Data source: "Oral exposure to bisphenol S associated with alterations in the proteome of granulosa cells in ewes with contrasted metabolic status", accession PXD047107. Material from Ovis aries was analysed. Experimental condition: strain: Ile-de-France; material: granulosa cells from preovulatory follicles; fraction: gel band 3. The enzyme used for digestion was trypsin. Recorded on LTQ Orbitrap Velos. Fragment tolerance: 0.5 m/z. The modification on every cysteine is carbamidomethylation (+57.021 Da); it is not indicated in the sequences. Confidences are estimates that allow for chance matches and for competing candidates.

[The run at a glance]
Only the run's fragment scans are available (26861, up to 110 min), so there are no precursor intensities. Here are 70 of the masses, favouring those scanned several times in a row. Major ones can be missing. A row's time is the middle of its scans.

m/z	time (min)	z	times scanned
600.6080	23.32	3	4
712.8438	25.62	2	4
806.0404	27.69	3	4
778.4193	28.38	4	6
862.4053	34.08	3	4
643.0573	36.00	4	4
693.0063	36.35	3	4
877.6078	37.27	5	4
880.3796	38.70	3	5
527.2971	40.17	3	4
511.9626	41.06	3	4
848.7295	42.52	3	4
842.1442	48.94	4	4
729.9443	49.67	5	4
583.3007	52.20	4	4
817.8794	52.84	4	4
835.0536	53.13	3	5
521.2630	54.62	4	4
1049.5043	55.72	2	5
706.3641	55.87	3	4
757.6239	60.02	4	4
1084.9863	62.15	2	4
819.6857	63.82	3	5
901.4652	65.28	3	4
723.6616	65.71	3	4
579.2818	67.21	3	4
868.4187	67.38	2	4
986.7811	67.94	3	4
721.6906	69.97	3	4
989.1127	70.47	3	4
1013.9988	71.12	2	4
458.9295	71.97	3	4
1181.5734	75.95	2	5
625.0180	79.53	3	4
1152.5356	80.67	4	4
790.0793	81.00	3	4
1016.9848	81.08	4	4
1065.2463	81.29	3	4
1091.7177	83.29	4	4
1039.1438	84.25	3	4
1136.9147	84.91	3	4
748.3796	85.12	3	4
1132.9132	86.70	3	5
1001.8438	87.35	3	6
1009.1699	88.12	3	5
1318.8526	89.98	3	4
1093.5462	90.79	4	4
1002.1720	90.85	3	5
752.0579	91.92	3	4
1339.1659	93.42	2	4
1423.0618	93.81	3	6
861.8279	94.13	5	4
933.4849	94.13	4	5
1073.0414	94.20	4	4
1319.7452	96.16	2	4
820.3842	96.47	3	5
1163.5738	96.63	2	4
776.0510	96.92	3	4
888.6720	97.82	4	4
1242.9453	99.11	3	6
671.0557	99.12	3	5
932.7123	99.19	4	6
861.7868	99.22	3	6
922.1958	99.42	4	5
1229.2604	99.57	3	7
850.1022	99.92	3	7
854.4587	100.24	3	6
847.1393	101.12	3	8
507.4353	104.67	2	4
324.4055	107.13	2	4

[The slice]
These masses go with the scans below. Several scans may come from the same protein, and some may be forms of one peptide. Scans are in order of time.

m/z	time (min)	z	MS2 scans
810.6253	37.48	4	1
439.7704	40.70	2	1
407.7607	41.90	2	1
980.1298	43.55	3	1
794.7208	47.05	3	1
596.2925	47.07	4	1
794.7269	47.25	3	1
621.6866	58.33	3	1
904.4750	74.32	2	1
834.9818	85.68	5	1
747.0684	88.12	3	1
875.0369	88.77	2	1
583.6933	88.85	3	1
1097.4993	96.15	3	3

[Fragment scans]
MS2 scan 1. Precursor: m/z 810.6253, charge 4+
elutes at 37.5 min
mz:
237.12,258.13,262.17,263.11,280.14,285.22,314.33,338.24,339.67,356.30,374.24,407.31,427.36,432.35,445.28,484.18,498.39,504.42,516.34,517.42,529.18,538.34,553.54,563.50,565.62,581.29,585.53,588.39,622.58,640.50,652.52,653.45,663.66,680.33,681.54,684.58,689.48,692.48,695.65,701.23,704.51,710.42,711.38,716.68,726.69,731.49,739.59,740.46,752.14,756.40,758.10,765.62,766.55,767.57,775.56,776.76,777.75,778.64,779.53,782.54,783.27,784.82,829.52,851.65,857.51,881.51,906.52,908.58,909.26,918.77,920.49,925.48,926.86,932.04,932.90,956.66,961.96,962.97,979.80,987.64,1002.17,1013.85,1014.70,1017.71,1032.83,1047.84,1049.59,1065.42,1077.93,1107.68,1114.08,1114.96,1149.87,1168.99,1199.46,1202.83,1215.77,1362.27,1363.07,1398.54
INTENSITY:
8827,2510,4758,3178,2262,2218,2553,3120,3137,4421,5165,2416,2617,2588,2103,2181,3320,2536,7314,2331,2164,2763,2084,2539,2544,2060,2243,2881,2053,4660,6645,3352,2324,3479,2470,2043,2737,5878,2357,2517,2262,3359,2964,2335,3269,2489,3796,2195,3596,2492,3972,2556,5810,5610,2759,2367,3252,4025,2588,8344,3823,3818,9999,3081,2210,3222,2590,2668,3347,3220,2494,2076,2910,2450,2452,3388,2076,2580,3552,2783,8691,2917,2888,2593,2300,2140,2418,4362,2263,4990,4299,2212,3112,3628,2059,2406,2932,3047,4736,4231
Proposed peptide: VHHAAPLSEAPHDDAHGNFQYDHEAFLGR with an M+1 precursor (65%); alternatively VHHAAPLSEAPHDDAHGN(deam)FQYDHEAFLGR (15%); alternatively VHHAAPLSEAPHDDAHGNFQ(deam)YDHEAFLGR (10%)
Protein: Reticulocalbin 3 (RCN3, A0AC11BA43)
Fragment annotation, taking the likeliest candidate:
237.12 → b2
356.30 → b3-H2O
374.24 → b3
407.31 → b8(2+)
427.36 → b4-H2O
445.28 → b4
516.34 → b5
517.42 → b5 M+1
563.50 → y5
692.48 → y6
710.42 → y18(3+)
739.59 → b14(2+)
829.52 → y7
881.51 → y15(2+)
987.64 → y17-H2O(2+)
1065.42 → y18(2+)
1107.68 → y9
1362.27 → y24(2+)

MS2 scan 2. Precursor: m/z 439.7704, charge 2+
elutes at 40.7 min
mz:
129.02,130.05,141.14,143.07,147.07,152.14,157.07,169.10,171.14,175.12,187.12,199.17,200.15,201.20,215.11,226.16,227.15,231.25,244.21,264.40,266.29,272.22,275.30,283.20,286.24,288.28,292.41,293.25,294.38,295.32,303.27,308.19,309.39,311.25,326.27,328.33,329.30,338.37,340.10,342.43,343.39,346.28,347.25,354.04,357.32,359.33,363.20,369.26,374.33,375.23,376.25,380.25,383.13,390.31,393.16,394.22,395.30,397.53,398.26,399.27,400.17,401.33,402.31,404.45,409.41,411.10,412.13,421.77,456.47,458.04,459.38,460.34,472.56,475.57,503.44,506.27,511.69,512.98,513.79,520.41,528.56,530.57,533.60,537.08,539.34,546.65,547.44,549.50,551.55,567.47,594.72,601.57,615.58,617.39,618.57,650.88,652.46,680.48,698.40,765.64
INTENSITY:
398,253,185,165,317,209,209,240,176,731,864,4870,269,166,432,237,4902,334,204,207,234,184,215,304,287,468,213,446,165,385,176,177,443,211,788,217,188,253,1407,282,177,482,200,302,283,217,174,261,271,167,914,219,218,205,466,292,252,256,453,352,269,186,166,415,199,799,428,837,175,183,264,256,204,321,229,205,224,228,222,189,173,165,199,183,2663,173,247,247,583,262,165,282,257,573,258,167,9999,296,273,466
Proposed peptide: LLTFKEK (30%)
Protein: 3-keto-steroid reductase/17-beta-hydroxysteroid dehydrogenase 7 (JEQ12_001117, A0A836D769), if the peptide is right
Fragment annotation:
199.17 → a2
227.15 → b2
328.33 → b3
404.45 → y3
475.57 → b4
551.55 → y4
652.46 → y5
765.64 → y6

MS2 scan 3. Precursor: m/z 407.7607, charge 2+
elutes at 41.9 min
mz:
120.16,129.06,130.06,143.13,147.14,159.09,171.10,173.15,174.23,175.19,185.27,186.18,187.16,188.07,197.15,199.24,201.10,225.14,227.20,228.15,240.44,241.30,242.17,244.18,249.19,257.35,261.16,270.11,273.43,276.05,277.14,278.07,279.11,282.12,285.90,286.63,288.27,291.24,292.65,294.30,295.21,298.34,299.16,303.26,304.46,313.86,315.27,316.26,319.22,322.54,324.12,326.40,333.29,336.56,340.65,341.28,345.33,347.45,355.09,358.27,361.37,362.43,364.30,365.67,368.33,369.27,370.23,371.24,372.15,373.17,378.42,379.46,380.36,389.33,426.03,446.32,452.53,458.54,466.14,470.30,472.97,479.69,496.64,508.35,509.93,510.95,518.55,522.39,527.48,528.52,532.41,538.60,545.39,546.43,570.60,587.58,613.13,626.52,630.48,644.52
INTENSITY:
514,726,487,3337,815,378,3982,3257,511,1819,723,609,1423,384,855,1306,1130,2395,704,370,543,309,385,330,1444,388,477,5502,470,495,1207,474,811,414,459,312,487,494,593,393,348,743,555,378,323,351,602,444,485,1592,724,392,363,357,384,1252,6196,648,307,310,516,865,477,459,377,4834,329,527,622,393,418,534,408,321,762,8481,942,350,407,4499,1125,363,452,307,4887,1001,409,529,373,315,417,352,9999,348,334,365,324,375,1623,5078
Proposed peptide: GLVVTGLR (99%)
Protein: Chitinase domain containing 1 (CHID1, A0AC11BEU0)
Fragment annotation:
143.13 → a2
171.10 → b2
175.19 → y1
270.11 → b3
288.27 → y2
341.28 → a4
345.33 → y3
369.27 → b4
370.23 → b4 M+1
446.32 → y4
470.30 → b5
545.39 → y5
546.43 → y5 M+1
644.52 → y6

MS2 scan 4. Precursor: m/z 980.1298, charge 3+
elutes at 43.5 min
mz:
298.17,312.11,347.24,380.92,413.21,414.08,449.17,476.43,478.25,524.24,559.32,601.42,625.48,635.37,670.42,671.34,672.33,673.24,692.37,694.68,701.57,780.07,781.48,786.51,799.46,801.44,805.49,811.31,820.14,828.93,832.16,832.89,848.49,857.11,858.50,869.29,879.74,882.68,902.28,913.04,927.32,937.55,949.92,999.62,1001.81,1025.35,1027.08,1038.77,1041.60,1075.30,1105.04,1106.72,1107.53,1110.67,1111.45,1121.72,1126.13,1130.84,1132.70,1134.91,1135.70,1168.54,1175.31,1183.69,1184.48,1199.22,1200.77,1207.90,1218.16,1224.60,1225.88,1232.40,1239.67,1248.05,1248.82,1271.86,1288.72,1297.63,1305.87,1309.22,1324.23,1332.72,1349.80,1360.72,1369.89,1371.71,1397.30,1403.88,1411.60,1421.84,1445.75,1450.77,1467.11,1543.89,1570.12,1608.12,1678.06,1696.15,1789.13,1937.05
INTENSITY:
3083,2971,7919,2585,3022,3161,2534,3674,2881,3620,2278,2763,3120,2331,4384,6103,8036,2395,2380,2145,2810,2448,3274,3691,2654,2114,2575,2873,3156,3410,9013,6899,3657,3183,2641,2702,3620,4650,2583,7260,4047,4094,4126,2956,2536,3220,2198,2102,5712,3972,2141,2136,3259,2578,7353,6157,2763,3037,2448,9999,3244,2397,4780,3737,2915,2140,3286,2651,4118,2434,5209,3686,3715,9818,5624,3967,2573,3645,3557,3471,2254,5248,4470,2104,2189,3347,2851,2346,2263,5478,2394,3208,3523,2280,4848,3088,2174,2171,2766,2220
Proposed peptide: EAEDPEGEEKEGATLEGERPLPVEAEK (99%)
Protein: Uncharacterized protein (JEQ12_000998, A0A6P7ELZ6)
Fragment annotation:
312.11 → b3-H2O
347.24 → y3
476.43 → y4
671.34 → b6
672.33 → y6
673.24 → y6 M+1
820.14 → y15(2+)
832.16 → y23(3+)
848.49 → y16(2+)
882.68 → y8
913.04 → y17(2+)
937.55 → y26(3+)
1038.77 → y9
1041.60 → y19(2+)
1134.91 → y21(2+)
1199.22 → y22(2+)
1224.60 → y11
1232.40 → b23(2+)
1248.05 → y23(2+)
1360.72 → y25-H2O(2+)
1369.89 → y25(2+)
1371.71 → b13
1696.15 → y16

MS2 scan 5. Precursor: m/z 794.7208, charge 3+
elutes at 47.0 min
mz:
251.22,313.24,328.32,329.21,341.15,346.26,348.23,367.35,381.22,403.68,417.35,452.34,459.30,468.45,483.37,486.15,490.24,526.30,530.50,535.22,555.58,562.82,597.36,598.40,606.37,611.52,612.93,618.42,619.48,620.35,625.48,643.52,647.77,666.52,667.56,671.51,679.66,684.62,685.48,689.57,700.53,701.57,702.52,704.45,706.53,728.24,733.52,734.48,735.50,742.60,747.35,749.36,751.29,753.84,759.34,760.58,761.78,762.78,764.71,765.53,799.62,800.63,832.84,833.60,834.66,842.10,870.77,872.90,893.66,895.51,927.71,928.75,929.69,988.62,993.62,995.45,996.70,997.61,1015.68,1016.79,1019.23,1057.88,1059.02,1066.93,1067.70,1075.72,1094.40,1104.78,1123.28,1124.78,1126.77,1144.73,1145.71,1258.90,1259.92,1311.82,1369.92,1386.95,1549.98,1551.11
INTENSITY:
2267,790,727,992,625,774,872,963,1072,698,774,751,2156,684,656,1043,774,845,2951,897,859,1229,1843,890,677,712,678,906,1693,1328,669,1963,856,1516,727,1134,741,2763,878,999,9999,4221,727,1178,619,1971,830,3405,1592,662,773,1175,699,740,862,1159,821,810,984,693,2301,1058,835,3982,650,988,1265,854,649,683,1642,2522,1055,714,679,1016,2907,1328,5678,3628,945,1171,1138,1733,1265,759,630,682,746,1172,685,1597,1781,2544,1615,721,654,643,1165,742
Proposed peptide: HIDCAHVYQNESEVGLALQAK (99%)
Protein: Aldo-keto reductase family 1 member B1 (JEQ12_015732, A0A836AH49)
Fragment annotation:
251.22 → b2
328.32 → y3-H2O
346.26 → y3
348.23 → b3-H2O
417.35 → b7(2+)
459.30 → y4
526.30 → b4
530.50 → y5
562.82 → b9(2+)
597.36 → b5
598.40 → b5 M+1
625.48 → y6-H2O
643.52 → y6
684.62 → b11(2+)
700.53 → y7
701.57 → y7 M+1
728.24 → b12(2+)
734.48 → b6
735.50 → b6 M+1
749.36 → y20(3+)
799.62 → y8
800.63 → y8 M+1
842.10 → b14(2+)
870.77 → b15(2+)
893.66 → y16(2+)
928.75 → y9
929.69 → y9 M+1
1015.68 → y10
1016.79 → y10 M+1
1019.23 → b18(2+)
1066.93 → y19(2+)
1123.28 → y20(2+)
1126.77 → y11-H2O
1144.73 → y11
1258.90 → y12
1259.92 → y12 M+1
1386.95 → y13
1549.98 → y14
1551.11 → y14 M+1

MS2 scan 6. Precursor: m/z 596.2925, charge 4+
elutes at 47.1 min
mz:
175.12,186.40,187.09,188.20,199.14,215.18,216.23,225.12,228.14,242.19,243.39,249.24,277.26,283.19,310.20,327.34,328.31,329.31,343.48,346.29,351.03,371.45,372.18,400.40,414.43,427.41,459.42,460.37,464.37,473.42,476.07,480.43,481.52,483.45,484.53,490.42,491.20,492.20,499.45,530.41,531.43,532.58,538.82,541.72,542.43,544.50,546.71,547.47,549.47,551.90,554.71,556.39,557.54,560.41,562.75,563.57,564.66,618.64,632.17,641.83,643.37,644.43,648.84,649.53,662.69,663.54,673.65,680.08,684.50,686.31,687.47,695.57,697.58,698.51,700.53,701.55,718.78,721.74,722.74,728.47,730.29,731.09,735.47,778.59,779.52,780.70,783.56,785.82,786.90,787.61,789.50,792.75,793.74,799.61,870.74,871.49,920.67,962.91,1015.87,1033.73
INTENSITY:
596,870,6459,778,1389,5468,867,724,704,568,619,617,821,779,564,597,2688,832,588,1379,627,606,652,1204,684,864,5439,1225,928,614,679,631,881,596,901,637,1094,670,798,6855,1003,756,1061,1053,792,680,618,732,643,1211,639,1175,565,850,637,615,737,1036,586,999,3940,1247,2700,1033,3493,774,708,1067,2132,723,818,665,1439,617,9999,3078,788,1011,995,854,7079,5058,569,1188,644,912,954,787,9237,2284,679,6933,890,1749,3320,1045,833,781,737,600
The same neutral mass as scan 5, at another charge and at about the same time. Recurring here: scan 5's b11(2+), b15(2+), y3, y4, y5, y6, y7 and y8.
Proposed peptide: HIDCAHVYQNESEVGLALQAK (99%)
Protein: Aldo-keto reductase family 1 member B1 (JEQ12_015732, A0A836AH49)
Fragment annotation:
328.31 → y3-H2O
346.29 → y3
400.40 → y8(2+)
459.42 → y4
460.37 → y4 M+1
530.41 → y5
531.43 → y5 M+1
618.64 → b16(3+)
643.37 → y6
644.43 → y6 M+1
680.08 → b18(3+)
684.50 → b11(2+)
700.53 → y7
701.55 → y7 M+1
783.56 → b13-H2O(2+)
792.75 → b13(2+)
799.61 → y8
870.74 → b15(2+)

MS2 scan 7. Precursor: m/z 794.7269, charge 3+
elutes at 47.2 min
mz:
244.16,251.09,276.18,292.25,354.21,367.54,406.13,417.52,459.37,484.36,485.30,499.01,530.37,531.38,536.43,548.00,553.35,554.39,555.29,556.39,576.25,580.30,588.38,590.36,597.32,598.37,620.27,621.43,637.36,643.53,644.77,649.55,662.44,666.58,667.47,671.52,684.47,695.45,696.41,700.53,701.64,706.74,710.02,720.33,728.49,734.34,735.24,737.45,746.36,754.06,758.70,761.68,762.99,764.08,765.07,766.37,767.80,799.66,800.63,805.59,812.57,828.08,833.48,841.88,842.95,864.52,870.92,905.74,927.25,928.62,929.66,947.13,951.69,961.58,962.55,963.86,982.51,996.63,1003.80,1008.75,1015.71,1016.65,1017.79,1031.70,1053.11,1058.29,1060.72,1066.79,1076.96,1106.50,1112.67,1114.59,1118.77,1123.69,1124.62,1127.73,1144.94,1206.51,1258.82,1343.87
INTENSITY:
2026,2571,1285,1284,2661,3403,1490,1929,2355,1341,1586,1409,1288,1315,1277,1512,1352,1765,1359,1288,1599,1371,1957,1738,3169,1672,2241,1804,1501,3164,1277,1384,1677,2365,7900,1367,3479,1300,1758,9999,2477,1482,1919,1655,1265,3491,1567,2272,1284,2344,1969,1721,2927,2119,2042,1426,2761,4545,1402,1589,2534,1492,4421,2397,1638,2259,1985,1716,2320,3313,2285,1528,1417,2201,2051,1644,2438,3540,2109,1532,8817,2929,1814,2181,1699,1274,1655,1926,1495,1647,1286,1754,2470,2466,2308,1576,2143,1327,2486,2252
Same neutral mass as scan 6, in a different charge state and at about the same time. Recurring here: that scan's b11(2+), y4, y5, y6, y7 and y8.
Proposed peptide: HIDCAHVYQNESEVGLALQAK (90%)
Protein: Aldo-keto reductase family 1 member B1 (JEQ12_015732, A0A836AH49)
Fragment annotation:
417.52 → b7(2+)
459.37 → y4
499.01 → b8(2+)
530.37 → y5
597.32 → b5
643.53 → y6
684.47 → b11(2+)
700.53 → y7
701.64 → y7 M+1
734.34 → b6
735.24 → b6 M+1
799.66 → y8
800.63 → y8 M+1
833.48 → b7
841.88 → b14(2+)
927.25 → b16(2+)
928.62 → y9
929.66 → y9 M+1
996.63 → b8
1015.71 → y10
1016.65 → y10 M+1
1066.79 → y19(2+)
1118.77 → b20(2+)
1258.82 → y12

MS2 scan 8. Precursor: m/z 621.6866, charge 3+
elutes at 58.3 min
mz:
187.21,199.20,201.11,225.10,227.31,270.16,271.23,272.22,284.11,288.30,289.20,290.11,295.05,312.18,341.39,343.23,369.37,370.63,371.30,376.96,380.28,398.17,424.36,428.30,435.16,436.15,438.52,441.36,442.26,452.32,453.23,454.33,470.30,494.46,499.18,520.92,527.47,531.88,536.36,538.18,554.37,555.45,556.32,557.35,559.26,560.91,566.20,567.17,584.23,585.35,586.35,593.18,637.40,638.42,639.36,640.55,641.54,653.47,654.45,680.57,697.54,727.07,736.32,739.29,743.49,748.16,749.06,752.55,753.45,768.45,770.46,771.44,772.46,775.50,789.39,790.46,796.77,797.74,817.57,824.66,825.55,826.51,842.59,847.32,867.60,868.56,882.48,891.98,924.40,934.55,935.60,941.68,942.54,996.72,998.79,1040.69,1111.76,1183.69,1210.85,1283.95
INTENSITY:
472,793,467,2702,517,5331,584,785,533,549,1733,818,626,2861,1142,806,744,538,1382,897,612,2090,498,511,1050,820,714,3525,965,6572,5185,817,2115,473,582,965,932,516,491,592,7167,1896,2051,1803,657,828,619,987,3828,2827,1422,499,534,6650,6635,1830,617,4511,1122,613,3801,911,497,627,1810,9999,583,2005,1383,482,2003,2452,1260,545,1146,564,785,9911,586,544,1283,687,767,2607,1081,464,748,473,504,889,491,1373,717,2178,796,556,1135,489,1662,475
Compared with scan 3, this peptide measures about 1048.53 Da heavier. Shared peaks include scan 3's b3, b4 and b5.
Proposed peptide: GLVVTGLRAEDVVLEHR (99%)
Protein: Chitinase domain containing 1 (CHID1, A0AC11BEU0)
Fragment annotation:
270.16 → b3
312.18 → y2
341.39 → a4
369.37 → b4
376.96 → y6(2+)
424.36 → y3-NH3
441.36 → y3
442.26 → y3 M+1
452.32 → b5-H2O
470.30 → b5
527.47 → b6
536.36 → y4-H2O
554.37 → y4
555.45 → y4 M+1
556.32 → b11(2+)
653.47 → y5
654.45 → y5 M+1
697.54 → y12(2+)
748.16 → y13(2+)
752.55 → y6
796.77 → b8
797.74 → y14(2+)
847.32 → y15(2+)
867.60 → y7 or b9
996.72 → b10 or y8
1111.76 → b11
1210.85 → b12

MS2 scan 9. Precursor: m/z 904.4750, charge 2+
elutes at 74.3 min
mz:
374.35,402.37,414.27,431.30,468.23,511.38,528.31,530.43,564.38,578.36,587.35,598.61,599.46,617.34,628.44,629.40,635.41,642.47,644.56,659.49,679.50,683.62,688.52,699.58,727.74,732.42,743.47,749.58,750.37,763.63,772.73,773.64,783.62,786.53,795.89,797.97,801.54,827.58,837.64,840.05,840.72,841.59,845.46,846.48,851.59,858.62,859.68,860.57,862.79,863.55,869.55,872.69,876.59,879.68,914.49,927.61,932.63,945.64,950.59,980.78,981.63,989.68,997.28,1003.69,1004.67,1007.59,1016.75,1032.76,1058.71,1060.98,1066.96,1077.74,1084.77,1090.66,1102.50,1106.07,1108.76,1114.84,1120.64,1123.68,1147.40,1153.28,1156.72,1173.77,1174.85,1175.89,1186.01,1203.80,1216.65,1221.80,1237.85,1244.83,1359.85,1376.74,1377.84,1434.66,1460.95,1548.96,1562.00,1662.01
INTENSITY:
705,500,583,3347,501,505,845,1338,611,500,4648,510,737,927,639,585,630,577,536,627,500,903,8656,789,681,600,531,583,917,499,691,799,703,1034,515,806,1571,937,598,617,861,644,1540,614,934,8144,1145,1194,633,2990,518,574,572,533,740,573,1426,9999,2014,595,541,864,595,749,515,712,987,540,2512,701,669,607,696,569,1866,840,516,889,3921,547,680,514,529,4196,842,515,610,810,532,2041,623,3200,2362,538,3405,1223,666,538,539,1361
Proposed peptide: VFTSEADLSGITGVGNLK (99%)
Protein: Serpin domain-containing protein (JEQ12_008024, A0A835ZYK2)
Fragment annotation:
374.35 → y3
414.27 → y4-NH3
431.30 → y4
530.43 → y5
564.38 → b5
587.35 → y6 or y12(2+)
617.34 → b6-H2O
635.41 → b6
688.52 → y7
732.42 → b7-H2O
750.37 → b7
783.62 → y8-H2O
801.54 → y8
845.46 → b8-H2O
846.48 → b8-H2O M+1
858.62 → y9
859.68 → y9 M+1
863.55 → b8
927.61 → y10-H2O
932.63 → b9-H2O
945.64 → y10
950.59 → b9
989.68 → b10-H2O
1007.59 → b10
1058.71 → y11
1120.64 → b11
1156.72 → y12-NH3
1173.77 → y12
1174.85 → y12 M+1
1203.80 → b12-H2O
1221.80 → b12
1244.83 → y13
1359.85 → b14-H2O
1377.84 → b14
1460.95 → y15
1548.96 → b16
1562.00 → y16
1662.01 → b17

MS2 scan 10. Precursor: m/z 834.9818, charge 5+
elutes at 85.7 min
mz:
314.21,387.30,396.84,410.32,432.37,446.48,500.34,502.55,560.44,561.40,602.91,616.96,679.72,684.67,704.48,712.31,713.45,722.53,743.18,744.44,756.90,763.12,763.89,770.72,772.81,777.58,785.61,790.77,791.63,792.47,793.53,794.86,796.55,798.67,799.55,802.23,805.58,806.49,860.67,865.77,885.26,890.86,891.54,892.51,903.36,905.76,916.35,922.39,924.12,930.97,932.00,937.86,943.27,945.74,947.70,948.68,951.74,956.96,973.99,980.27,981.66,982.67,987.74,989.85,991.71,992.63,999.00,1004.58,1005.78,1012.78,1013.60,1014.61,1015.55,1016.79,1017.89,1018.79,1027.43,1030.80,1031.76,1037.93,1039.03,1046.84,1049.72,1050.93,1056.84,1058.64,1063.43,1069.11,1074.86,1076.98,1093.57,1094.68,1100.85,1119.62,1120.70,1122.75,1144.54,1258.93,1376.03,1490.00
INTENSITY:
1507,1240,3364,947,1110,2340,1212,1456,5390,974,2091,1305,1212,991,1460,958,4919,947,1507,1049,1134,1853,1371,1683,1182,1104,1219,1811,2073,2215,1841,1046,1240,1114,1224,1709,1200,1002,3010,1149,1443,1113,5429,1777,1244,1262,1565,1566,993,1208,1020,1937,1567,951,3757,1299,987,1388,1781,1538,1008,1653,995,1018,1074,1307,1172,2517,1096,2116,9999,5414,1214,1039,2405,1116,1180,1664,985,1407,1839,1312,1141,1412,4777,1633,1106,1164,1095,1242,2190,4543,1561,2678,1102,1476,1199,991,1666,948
Proposed peptide: not identified

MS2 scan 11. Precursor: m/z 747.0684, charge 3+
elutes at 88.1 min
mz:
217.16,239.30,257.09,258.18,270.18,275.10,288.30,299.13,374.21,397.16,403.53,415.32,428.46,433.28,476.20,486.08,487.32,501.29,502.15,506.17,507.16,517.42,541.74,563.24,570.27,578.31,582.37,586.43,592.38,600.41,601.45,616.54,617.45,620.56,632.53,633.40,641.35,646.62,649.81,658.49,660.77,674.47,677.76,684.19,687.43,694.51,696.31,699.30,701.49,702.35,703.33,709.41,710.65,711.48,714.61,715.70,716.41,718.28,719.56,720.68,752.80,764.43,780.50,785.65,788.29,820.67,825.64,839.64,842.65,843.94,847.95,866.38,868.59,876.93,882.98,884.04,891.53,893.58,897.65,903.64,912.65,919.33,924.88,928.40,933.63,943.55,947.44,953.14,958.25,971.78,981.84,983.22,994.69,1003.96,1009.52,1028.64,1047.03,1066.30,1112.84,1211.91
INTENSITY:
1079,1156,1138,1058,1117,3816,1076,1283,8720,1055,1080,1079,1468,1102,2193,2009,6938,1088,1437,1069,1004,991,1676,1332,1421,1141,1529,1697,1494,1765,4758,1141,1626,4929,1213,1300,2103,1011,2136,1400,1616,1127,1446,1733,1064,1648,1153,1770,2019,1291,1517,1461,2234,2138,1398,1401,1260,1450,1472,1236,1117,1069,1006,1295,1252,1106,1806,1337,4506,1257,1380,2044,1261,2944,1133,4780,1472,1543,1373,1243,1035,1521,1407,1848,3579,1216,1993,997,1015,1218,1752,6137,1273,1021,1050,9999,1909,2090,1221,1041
Proposed peptide: SQHFDGLVVEVWNQLLVQK (99%)
Protein: Chitinase domain containing 1 (CHID1, A0AC11BEU0)
Fragment annotation:
275.10 → y2
374.21 → y3
487.32 → y4
600.41 → y5
699.30 → b12(2+)
820.67 → b14(2+)
842.65 → y7
866.38 → b8-H2O
876.93 → b15(2+)
933.63 → b16(2+)
983.22 → b17(2+)
1028.64 → y8
1047.03 → b18(2+)

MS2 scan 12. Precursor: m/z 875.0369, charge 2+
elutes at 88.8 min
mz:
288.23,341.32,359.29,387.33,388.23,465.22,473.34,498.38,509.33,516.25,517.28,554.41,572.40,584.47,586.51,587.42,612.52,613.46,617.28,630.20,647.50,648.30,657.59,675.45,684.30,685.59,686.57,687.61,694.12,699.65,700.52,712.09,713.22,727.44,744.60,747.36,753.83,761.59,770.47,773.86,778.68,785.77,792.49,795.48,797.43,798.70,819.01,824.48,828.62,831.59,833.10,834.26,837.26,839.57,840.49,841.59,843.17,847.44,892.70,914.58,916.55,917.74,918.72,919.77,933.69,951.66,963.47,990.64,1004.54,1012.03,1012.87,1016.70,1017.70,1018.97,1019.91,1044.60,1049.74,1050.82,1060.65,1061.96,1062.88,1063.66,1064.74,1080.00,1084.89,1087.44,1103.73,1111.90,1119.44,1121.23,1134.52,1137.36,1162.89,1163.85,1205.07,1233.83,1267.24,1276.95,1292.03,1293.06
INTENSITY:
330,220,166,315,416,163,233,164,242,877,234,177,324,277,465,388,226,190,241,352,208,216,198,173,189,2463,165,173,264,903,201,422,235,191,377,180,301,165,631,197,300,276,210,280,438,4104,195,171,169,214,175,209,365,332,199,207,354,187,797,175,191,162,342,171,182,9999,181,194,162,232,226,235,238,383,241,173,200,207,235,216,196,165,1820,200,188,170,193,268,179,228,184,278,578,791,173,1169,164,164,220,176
Proposed peptide: LLVFLVIPPAVAPGTNK (99%)
Protein: Chitinase domain containing 1 (CHID1, A0AC11BEU0)
Fragment annotation:
473.34 → b4
516.25 → y5
517.28 → y5 M+1
586.51 → b5
587.42 → y6
685.59 → b6
798.70 → b7
951.66 → y10
1064.74 → y11
1162.89 → b11
1163.85 → y12
1233.83 → b12

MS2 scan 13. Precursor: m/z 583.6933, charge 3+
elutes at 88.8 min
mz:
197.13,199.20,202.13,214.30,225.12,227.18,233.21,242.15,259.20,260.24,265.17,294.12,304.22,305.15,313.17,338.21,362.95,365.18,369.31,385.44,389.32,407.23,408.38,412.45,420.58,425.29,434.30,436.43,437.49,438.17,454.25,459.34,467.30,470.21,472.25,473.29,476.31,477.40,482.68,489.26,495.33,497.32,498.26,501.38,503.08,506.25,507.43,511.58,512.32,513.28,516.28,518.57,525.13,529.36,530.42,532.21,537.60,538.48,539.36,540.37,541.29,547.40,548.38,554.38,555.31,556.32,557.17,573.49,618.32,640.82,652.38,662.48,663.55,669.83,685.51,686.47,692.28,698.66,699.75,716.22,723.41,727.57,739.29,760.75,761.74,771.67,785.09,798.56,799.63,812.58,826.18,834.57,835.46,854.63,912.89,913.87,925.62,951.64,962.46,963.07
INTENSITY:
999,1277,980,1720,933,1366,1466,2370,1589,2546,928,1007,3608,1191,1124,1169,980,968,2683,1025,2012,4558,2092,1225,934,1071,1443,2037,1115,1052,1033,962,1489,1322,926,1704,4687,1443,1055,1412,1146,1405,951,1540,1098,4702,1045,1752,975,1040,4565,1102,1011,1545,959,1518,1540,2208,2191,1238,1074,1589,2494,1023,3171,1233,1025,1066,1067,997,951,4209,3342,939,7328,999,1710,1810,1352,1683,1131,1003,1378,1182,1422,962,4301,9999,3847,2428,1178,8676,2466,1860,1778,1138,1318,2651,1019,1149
The same neutral mass as scan 12, in a different charge state and at about the same time. Shared peaks include scan 12's b4, b6, b7, y5 and y10.
Proposed peptide: LLVFLVIPPAVAPGTNK (95%)
Protein: Chitinase domain containing 1 (CHID1, A0AC11BEU0)
Fragment annotation:
199.20 → a2
227.18 → b2
473.29 → b4
476.31 → y10(2+)
516.28 → y5
685.51 → b6
798.56 → b7
799.63 → b7 M+1
854.63 → y9
951.64 → y10

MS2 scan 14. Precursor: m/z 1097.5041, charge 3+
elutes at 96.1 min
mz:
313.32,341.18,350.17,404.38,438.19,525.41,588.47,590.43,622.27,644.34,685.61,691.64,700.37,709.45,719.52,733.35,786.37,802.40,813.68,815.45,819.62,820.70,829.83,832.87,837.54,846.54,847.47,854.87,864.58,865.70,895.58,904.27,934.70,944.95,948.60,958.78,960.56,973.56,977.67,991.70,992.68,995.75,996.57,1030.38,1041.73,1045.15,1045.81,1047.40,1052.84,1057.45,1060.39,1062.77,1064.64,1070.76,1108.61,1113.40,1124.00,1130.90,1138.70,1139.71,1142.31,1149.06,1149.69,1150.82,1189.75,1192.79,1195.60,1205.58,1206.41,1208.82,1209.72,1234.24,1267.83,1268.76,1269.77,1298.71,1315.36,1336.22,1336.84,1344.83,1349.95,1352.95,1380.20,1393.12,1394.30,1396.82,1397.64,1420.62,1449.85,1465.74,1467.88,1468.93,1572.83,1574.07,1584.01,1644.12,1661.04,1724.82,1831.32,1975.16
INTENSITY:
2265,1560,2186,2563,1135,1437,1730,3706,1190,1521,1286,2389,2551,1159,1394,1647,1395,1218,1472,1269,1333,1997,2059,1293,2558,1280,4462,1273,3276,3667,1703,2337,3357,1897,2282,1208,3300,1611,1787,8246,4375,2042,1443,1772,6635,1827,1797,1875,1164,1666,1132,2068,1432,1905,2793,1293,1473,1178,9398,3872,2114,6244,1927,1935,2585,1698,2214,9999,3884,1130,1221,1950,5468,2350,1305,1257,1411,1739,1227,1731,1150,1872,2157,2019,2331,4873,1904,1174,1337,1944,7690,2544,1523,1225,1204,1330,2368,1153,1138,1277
Proposed peptide: SGTIFDNFLITNDEAYAEEFGNETWGVTK with a sodium ion in place of a proton (+21.982 Da) (unlocalised) (90%)
Protein: Calreticulin (JEQ12_016251, A0A6P7E595)
Fragment annotation:
404.38 → y4
590.43 → y5
691.64 → y6
820.70 → y7
864.58 → b8-H2O
934.70 → y8
977.67 → b9-H2O
991.70 → y9
992.68 → y9 M+1
995.75 → b9
996.57 → b9 M+1
1041.73 → y18(2+)
1108.61 → b10
1138.70 → y10
1139.71 → y10 M+1
1150.82 → b20(2+)
1192.79 → b11-NH3
1209.72 → b11
1267.83 → y11
1268.76 → y11 M+1
1396.82 → y12
1397.64 → y12 M+1
1449.85 → y13-H2O
1467.88 → y13
1468.93 → y13 M+1
1572.83 → b28(2+) or b14-NH3
1661.04 → b15

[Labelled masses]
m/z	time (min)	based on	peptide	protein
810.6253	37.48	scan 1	VHHAAPLSEAPHDDAHGNFQYDHEAFLGR with an M+1 precursor (modification uncertain)	RCN3
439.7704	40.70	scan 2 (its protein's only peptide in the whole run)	LLTFKEK (only a guess)	3-keto-steroid reductase/17-beta-hydroxysteroid dehydrogenase 7 (A0A836D769), if the peptide is right (rests on one peptide)
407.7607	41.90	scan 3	GLVVTGLR	CHID1
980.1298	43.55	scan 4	EAEDPEGEEKEGATLEGERPLPVEAEK	Uncharacterized protein (A0A6P7ELZ6)
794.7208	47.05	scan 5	HIDCAHVYQNESEVGLALQAK	Aldo-keto reductase family 1 member B1 (A0A836AH49)
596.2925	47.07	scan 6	HIDCAHVYQNESEVGLALQAK	Aldo-keto reductase family 1 member B1 (A0A836AH49)
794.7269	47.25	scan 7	HIDCAHVYQNESEVGLALQAK	Aldo-keto reductase family 1 member B1 (A0A836AH49)
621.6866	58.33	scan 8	GLVVTGLRAEDVVLEHR	CHID1
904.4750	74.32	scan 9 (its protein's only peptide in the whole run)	VFTSEADLSGITGVGNLK	Serpin domain-containing protein (A0A835ZYK2) (rests on one peptide)
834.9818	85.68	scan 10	unassigned	-
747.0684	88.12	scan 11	SQHFDGLVVEVWNQLLVQK	CHID1
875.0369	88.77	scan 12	LLVFLVIPPAVAPGTNK	CHID1
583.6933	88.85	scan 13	LLVFLVIPPAVAPGTNK	CHID1
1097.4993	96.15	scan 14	SGTIFDNFLITNDEAYAEEFGNETWGVTK, carrying a sodium ion in place of a proton (+21.982 Da) at an undetermined site	Calreticulin (A0A6P7E595)

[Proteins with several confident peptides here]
- Scans 3, 8, 11, 12 and 13: 4 peptides of Chitinase domain containing 1 (CHID1, A0AC11BEU0). These scans cover residues 49-65, 183-201 and 221-237 of its 393 residues.